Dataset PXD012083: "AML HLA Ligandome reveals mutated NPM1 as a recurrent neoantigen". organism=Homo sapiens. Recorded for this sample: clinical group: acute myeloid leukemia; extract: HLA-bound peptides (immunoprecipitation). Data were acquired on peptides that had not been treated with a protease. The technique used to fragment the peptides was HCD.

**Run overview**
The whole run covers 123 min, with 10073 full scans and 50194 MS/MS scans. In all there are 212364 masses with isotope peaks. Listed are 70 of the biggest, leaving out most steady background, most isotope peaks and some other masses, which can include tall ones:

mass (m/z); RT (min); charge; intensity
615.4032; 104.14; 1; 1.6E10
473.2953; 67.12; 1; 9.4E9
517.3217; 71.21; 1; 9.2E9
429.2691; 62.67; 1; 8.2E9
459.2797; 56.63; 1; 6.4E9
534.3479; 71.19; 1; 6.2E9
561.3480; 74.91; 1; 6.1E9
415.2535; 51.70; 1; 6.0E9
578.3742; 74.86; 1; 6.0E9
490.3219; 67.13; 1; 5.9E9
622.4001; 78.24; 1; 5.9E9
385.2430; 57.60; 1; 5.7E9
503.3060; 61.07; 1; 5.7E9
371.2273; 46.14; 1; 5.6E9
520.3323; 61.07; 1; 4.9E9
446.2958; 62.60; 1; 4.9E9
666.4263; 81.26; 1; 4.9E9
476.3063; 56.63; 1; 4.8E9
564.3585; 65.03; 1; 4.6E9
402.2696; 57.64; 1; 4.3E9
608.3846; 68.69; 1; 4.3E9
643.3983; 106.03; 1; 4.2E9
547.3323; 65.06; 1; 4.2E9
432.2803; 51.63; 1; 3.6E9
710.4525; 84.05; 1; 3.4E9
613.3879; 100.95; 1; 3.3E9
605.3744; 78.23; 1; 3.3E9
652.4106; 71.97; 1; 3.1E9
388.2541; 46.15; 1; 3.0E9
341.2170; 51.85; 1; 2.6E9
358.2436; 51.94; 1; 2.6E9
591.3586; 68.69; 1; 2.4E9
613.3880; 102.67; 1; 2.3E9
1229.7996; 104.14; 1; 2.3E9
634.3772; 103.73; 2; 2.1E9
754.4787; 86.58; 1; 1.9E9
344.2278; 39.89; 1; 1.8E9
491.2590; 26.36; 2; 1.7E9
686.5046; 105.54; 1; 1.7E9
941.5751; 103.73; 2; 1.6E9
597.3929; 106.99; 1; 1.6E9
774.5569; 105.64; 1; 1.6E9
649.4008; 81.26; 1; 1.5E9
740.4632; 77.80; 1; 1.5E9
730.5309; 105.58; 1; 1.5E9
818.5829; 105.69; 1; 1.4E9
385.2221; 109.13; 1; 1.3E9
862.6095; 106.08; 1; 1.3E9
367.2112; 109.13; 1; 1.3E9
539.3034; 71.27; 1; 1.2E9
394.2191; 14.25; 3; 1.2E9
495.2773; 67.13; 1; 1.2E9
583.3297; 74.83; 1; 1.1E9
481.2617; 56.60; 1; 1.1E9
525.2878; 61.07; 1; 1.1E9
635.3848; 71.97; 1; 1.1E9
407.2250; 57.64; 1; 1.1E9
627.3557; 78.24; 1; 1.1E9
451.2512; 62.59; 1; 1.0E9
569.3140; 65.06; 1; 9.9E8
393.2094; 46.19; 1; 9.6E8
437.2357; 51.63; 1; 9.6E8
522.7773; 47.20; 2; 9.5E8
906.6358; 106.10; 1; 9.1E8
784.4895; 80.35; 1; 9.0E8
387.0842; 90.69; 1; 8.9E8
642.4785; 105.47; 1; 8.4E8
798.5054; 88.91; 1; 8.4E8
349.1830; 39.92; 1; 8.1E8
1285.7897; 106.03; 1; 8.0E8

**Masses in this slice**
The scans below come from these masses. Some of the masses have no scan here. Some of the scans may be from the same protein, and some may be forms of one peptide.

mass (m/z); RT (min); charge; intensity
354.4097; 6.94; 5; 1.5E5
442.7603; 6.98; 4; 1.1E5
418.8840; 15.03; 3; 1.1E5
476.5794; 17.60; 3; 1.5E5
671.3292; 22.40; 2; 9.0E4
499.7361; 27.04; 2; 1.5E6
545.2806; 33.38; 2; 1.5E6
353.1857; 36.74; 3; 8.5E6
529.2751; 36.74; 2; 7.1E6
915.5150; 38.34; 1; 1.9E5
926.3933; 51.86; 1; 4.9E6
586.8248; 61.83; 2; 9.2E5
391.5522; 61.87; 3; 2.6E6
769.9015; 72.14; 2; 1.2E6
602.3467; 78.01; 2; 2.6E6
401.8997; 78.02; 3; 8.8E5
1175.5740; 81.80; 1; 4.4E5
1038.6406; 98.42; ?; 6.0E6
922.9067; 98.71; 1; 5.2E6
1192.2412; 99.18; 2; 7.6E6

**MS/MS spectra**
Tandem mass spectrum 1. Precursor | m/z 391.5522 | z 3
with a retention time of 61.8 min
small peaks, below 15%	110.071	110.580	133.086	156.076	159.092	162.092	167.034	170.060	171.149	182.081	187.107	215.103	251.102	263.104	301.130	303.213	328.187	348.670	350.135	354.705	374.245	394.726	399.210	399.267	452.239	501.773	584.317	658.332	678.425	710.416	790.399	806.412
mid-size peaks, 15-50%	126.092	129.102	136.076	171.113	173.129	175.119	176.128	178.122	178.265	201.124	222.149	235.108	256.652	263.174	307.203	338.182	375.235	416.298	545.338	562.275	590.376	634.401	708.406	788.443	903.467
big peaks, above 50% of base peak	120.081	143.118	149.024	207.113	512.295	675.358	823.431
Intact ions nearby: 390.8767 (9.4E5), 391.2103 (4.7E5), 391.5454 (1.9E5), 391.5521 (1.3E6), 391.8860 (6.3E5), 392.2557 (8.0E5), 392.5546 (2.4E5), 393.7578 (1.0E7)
Interpretation: AVVDIYHSRL
Reliability: 99%
From: Transcriptional adapter 2-alpha (TADA2A, O75478)
Fragment assignments: 110.071 is Imm-H | 136.076 is Imm-Y | 143.118 is a2 | 171.113 is b2 | 256.652 is y4++ | 328.187 is internal-VDI | 338.182 is y5++ | 375.235 is y3 | 394.726 is y6++ | 452.239 is y7++ | 501.773 is y8++ | 512.295 is y4 | 658.332 is y5-NH3 | 675.358 is y5 | 788.443 is y6 | 903.467 is y7

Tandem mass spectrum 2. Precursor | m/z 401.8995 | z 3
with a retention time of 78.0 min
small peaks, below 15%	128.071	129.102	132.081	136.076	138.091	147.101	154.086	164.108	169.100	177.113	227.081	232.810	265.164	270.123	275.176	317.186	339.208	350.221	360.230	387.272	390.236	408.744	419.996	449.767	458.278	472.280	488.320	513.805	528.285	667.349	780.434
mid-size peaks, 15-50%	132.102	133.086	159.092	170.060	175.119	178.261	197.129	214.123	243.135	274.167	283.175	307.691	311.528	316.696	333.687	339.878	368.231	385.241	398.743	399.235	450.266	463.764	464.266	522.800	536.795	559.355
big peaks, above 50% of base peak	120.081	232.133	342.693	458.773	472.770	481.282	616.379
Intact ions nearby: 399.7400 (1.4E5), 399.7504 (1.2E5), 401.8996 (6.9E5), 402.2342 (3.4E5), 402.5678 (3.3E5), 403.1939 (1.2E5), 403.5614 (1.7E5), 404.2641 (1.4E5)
Interpretation: ERLERIFQL
Reliability: 98%
From: Helicase SRCAP (SRCAP, Q6ZRS2)
Fragment assignments: 120.081 is Imm-F | 132.102 is y1 | 243.135 is y2-NH3 | 333.687 is b5-H2O++ | 342.693 is b5++ | 390.236 is b6-H2O++ | 399.235 is b3 | 463.764 is b7-H2O++ | 472.770 is b7++ | 528.285 is b4 | 536.795 is b8++ | 667.349 is b5-NH3 | 780.434 is b6-NH3

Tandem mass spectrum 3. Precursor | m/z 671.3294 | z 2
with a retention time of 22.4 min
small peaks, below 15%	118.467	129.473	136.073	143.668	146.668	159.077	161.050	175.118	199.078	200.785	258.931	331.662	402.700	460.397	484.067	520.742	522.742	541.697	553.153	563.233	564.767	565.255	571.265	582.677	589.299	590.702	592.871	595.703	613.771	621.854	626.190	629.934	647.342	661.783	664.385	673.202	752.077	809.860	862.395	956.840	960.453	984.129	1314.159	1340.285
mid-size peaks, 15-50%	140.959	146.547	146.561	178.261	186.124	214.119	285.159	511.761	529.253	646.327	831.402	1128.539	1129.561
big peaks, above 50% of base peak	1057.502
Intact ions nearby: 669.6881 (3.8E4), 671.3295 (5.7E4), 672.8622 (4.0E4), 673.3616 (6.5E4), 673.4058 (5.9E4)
Interpretation: NVAPENAGTQQGR
Reliability: 99%
From: Transcription factor E2F8 (E2F8, A0AVK6)
Fragment assignments: 159.077 is internal-GT | 175.118 is y1 | 186.124 is a2 | 214.119 is b2 | 285.159 is b3 | 520.742 is y10-NH3++ | 529.253 is y10++ | 564.767 is y11++ | 589.299 is y5 | 646.327 is y6 | 831.402 is y8 | 960.453 is y9 | 1057.502 is y10 | 1128.539 is y11

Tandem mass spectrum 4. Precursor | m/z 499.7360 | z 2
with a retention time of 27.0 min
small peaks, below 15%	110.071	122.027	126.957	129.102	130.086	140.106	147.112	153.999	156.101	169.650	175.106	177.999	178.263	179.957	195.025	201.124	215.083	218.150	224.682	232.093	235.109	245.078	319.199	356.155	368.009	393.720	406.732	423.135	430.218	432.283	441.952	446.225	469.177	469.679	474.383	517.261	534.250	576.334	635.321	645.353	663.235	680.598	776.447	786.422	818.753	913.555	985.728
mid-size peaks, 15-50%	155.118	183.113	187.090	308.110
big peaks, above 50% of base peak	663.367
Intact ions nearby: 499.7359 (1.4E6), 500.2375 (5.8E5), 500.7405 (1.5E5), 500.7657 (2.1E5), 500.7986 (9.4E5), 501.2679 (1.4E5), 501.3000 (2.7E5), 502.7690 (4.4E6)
Interpretation: no reliable match

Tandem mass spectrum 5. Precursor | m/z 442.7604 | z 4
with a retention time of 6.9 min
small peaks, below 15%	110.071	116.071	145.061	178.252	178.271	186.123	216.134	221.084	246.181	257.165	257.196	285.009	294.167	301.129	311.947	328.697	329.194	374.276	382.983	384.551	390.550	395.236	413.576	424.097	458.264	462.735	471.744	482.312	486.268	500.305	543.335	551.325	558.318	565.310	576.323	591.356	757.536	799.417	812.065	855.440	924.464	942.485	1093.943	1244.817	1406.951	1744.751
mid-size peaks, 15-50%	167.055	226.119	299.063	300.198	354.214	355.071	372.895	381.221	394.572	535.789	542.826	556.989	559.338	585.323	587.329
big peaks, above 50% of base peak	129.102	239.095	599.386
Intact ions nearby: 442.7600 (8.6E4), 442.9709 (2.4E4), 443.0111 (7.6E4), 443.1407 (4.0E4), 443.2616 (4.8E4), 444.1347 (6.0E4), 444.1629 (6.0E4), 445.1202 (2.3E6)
Interpretation: SGKRSAPGGGSKVPQKKV
Reliability: 99%
From: Nucleophosmin (NPM1, P06748)
Fragment assignments: 145.061 is b2 | 226.119 is internal-APG | 246.181 is y2 | 294.167 is b6++ | 300.198 is y5++ | 354.214 is internal-PQK | 374.276 is y3 | 390.550 is b13+++ | 394.572 is y12+++ | 462.735 is b11-H2O++ | 471.744 is b11++ | 482.312 is internal-PQKK | 535.789 is b12++ | 542.826 is y11++ | 576.323 is b13-H2O++ | 585.323 is b13++ | 587.329 is b6 | 591.356 is y12++ | 599.386 is y5 | 855.440 is b10 | 924.464 is b11-H2O | 942.485 is b11

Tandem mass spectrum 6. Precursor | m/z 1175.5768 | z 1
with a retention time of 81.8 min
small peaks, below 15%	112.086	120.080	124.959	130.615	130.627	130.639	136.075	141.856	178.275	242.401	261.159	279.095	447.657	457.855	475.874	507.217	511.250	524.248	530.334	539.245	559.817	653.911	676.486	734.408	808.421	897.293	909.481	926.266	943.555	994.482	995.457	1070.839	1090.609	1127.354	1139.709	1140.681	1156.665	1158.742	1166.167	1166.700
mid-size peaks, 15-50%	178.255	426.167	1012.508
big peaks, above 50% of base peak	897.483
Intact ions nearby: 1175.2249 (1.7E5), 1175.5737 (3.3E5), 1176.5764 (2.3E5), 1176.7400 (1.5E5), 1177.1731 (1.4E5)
Interpretation: YDFLIREGY
Reliability: 99%
From: Transcriptional adapter 2-alpha (TADA2A, O75478)
Fragment assignments: 112.086 is Imm-R-NH3 | 120.080 is Imm-F | 136.075 is Imm-Y | 261.159 is internal-FL | 279.095 is b2 | 426.167 is b3 | 507.217 is y4-NH3 | 511.250 is a4 | 524.248 is y4 | 539.245 is b4 | 808.421 is b6 | 897.483 is y7 | 994.482 is b8 | 1012.508 is y8

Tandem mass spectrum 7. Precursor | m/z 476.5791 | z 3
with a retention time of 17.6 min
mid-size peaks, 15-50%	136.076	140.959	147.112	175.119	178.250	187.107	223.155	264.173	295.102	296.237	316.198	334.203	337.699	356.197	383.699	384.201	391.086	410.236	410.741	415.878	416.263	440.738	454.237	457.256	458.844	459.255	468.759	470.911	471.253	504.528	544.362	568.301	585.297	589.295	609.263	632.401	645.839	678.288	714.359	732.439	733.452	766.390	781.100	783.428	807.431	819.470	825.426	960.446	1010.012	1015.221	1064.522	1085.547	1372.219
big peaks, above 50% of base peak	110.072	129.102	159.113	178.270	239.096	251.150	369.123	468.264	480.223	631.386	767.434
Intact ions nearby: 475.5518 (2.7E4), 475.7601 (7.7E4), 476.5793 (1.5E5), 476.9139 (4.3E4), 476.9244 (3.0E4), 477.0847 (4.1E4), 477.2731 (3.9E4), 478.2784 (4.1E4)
Interpretation: HLNDESTSKQIR
Reliability: 99%
From: CYFIP-related Rac1 interactor A (CYRIA, Q9H0Q0)
Fragment assignments: 110.072 is Imm-H | 175.119 is y1 | 223.155 is a2 | 251.150 is b2 | 264.173 is y4-NH3++ | 316.198 is y5++ | 410.236 is y7++ | 416.263 is y3 | 470.911 is prec-NH3+++ | 480.223 is b4 | 544.362 is y4 | 589.295 is y10++ | 609.263 is b5 | 631.386 is y5 | 645.839 is y11++ | 678.288 is b6-H2O | 732.439 is y6 | 819.470 is y7

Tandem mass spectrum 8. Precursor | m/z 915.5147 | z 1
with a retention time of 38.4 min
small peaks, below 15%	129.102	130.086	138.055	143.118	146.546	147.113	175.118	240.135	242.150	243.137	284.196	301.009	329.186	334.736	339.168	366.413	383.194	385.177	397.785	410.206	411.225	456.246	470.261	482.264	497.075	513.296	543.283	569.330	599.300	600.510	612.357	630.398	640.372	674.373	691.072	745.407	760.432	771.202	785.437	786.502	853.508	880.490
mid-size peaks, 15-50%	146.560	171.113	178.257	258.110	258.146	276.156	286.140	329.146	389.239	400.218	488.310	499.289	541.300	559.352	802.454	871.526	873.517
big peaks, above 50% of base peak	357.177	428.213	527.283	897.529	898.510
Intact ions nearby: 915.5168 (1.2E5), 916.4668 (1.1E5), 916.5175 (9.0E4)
Interpretation: AVADAVIEK
Reliability: 99%
From: Tryptophan--tRNA ligase, mitochondrial (WARS2, Q9UGM6)
Fragment assignments: 129.102 is y1-H2O | 143.118 is a2 | 147.113 is y1 | 171.113 is b2 | 242.150 is b3 | 258.110 is internal-ADA | 258.146 is y2-H2O | 276.156 is y2 | 284.196 is internal-AVI | 286.140 is internal-VAD | 339.168 is b4-H2O | 357.177 is b4 | 389.239 is y3 | 400.218 is a5 | 410.206 is b5-H2O | 428.213 is b5 | 488.310 is y4 | 499.289 is a6 | 527.283 is b6 | 559.352 is y5 | 640.372 is b7 | 674.373 is y6 | 745.407 is y7

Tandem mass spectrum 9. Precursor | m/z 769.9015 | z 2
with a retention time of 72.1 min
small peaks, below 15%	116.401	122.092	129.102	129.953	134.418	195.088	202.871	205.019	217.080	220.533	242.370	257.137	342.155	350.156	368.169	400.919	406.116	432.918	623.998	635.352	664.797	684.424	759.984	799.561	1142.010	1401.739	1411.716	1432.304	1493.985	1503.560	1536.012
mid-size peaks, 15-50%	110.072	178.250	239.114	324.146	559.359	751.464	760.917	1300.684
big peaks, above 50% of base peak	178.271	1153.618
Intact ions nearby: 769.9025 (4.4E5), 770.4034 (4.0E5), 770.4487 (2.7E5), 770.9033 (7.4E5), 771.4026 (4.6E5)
Interpretation: HTFPEGVPDGILTR
Reliability: 90%
From: WD repeat and HMG-box DNA-binding protein 1 (WDHD1, O75717)
Fragment assignments: 110.072 is Imm-H | 239.114 is b2 | 368.169 is b3-H2O | 559.359 is y5 | 1153.618 is y11 | 1300.684 is y12 | 1401.739 is y13

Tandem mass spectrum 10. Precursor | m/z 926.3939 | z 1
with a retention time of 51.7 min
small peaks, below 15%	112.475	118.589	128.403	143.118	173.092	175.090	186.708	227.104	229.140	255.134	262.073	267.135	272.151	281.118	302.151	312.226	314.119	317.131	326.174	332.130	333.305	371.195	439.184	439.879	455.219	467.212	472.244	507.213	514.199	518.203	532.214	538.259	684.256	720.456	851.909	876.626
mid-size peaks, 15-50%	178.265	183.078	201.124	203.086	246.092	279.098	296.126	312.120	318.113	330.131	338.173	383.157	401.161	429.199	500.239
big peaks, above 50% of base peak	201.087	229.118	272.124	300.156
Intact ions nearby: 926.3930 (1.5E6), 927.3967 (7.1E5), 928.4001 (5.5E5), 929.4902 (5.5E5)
Interpretation: VEAEAMNY
Reliability: 98%
From: Nucleophosmin (NPM1, P06748)
Fragment assignments: 201.124 is a2 | 229.118 is b2 | 272.124 is internal-AEA | 296.126 is y2 | 300.156 is b3 | 312.120 is internal-EAE-H2O | 314.119 is internal-EAM-H2O | 317.131 is internal-AMN | 330.131 is internal-EAE | 332.130 is internal-EAM | 429.199 is b4 | 472.244 is a5 | 500.239 is b5

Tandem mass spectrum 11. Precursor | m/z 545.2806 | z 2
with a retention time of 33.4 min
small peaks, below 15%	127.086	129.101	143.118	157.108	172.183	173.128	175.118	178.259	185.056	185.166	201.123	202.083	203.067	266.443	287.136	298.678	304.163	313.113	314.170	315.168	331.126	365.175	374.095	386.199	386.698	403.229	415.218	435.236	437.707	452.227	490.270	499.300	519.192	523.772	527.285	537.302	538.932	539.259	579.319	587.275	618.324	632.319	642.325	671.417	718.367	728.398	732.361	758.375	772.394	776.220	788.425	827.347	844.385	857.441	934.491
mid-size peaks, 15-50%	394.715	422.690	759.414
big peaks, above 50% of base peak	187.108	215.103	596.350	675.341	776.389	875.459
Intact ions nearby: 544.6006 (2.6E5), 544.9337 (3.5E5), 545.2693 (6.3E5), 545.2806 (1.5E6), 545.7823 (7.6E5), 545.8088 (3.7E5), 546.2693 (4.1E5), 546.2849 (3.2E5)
Interpretation: DVVTGQSVER
Reliability: 99%
From: WD repeat-containing protein 31 (WDR31, Q8NA23)
Fragment assignments: 157.108 is y1-H2O | 173.128 is internal-VT-CO | 175.118 is y1 | 187.108 is a2 | 201.123 is internal-VT | 215.103 is b2 | 287.136 is y2-NH3 | 304.163 is y2 | 314.170 is b3 | 315.168 is internal-QSV | 386.199 is y3-NH3 | 403.229 is y3 | 415.218 is b4 | 618.324 is y5 | 675.341 is y6 | 758.375 is y7-H2O | 776.389 is y7 | 857.441 is y8-H2O | 875.459 is y8

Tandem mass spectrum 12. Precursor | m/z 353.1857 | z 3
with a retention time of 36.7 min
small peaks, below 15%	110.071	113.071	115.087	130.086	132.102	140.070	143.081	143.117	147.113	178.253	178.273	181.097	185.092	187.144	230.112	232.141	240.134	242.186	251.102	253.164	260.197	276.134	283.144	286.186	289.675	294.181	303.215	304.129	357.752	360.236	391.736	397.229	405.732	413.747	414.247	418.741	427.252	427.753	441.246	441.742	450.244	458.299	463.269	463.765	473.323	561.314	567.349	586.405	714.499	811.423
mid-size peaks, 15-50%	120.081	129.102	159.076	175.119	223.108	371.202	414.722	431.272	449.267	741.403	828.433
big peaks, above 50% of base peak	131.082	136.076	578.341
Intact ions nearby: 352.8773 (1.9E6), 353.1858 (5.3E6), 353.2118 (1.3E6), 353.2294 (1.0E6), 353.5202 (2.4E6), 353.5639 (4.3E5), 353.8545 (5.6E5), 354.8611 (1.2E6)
Interpretation: SAASYFQKR
Reliability: 99%
From: WD repeat and HMG-box DNA-binding protein 1 (WDHD1, O75717)
Fragment assignments: 115.087 is internal-AA-CO | 120.081 is Imm-F | 131.082 is a2 | 136.076 is Imm-Y | 143.081 is internal-AA | 159.076 is b2 | 175.119 is y1 | 223.108 is internal-SY-CO | 230.112 is b3 | 251.102 is internal-SY | 276.134 is internal-FQ | 286.186 is y2-NH3 | 289.675 is y4++ | 303.215 is y2 | 371.202 is y5++ | 414.247 is y3-NH3 | 414.722 is y6++ | 431.272 is y3 | 450.244 is y7++ | 561.314 is y4-NH3 | 578.341 is y4 | 741.403 is y5 | 811.423 is y6-NH3 | 828.433 is y6

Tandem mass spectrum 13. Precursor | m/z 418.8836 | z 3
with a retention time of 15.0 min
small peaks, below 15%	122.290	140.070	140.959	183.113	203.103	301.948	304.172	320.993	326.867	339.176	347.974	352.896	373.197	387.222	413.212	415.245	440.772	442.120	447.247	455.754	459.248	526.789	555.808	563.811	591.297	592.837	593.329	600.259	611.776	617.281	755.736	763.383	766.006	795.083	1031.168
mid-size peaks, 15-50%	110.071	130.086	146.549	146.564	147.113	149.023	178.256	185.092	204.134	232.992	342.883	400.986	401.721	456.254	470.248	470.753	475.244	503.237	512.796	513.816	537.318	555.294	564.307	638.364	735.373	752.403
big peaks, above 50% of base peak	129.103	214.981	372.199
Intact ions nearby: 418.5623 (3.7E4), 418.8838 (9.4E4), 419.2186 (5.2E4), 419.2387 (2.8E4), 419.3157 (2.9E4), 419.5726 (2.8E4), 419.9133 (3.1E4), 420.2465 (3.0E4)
Interpretation: RSAGMNTARYK
Reliability: 95%
From: Tryptophan--tRNA ligase, mitochondrial (WARS2, Q9UGM6)
Fragment assignments: 129.103 is y1-H2O | 130.086 is y1-NH3 | 147.113 is y1 | 372.199 is b4 | 413.212 is prec-NH3+++ | 475.244 is a5 | 503.237 is b5 | 537.318 is y4 | 600.259 is b6-NH3 | 617.281 is b6 | 638.364 is y5 | 735.373 is y6-NH3 | 752.403 is y6

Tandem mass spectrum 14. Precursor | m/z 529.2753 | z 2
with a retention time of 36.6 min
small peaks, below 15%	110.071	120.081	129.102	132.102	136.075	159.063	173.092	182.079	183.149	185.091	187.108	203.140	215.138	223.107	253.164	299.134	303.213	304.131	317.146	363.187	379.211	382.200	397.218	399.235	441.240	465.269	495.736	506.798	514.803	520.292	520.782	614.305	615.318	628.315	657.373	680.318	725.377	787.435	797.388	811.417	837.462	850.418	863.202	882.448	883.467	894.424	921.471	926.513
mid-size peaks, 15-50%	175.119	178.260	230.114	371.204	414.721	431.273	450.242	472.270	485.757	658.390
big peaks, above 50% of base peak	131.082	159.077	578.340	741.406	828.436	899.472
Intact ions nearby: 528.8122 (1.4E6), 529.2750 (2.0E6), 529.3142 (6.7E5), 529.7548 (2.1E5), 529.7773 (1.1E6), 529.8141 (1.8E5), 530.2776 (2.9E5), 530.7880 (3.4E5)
The same neutral mass as scan 12, at another charge and at about the same time. The peaks in common include that scan's y2, y3, y4, y5, y5++, y6, y6++ and y7++.
Interpretation: SAASYFQKR
Reliability: 99%
From: WD repeat and HMG-box DNA-binding protein 1 (WDHD1, O75717)
Fragment assignments: 120.081 is Imm-F | 131.082 is a2 | 136.075 is Imm-Y | 159.077 is b2 | 175.119 is y1 | 230.114 is b3 | 299.134 is b4-H2O | 303.213 is y2 | 317.146 is b4 | 371.204 is y5++ | 414.721 is y6++ | 431.273 is y3 | 441.240 is y7-H2O++ | 450.242 is y7++ | 485.757 is y8++ | 578.340 is y4 | 741.406 is y5 | 811.417 is y6-NH3 | 828.436 is y6 | 882.448 is y7-NH3 | 899.472 is y7

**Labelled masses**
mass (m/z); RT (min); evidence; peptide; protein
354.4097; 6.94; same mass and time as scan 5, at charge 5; SGKRSAPGGGSKVPQKKV; NPM1
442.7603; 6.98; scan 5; SGKRSAPGGGSKVPQKKV; NPM1
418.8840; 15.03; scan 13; RSAGMNTARYK; WARS2
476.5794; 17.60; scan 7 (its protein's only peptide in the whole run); HLNDESTSKQIR; CYRIA (rests on one peptide)
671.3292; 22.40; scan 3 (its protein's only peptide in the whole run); NVAPENAGTQQGR; E2F8 (rests on one peptide)
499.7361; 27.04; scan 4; no label; -
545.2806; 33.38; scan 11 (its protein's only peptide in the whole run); DVVTGQSVER; WDR31 (rests on one peptide)
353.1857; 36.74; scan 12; SAASYFQKR; WDHD1
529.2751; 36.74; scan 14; SAASYFQKR; WDHD1
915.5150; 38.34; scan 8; AVADAVIEK; WARS2
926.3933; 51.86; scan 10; VEAEAMNY; NPM1
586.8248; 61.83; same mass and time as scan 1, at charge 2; AVVDIYHSRL; TADA2A
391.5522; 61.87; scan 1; AVVDIYHSRL; TADA2A
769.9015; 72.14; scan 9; HTFPEGVPDGILTR; WDHD1
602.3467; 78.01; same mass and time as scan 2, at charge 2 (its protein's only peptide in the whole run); ERLERIFQL; SRCAP (rests on one peptide)
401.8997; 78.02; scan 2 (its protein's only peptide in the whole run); ERLERIFQL; SRCAP (rests on one peptide)
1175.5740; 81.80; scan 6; YDFLIREGY; TADA2A
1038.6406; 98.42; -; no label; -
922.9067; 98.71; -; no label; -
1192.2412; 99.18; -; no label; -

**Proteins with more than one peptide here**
- Scans 1 and 6: 2 peptides of Transcriptional adapter 2-alpha (TADA2A, O75478). These scans cover residues 206-215 and 431-439 of its 443 residues.
- Scans 5 and 10: 2 peptides of Nucleophosmin (NPM1, P06748). These scans cover residues 60-67 and 139-156 of its 294 residues.
- Scans 8 and 13: 2 peptides of Tryptophan--tRNA ligase, mitochondrial (WARS2, Q9UGM6). These scans cover residues 293-303 and 305-313 of its 360 residues.
- Scans 9, 12 and 14: 2 peptides of WD repeat and HMG-box DNA-binding protein 1 (WDHD1, O75717). These scans cover residues 79-92 and 974-982 of its 1129 residues.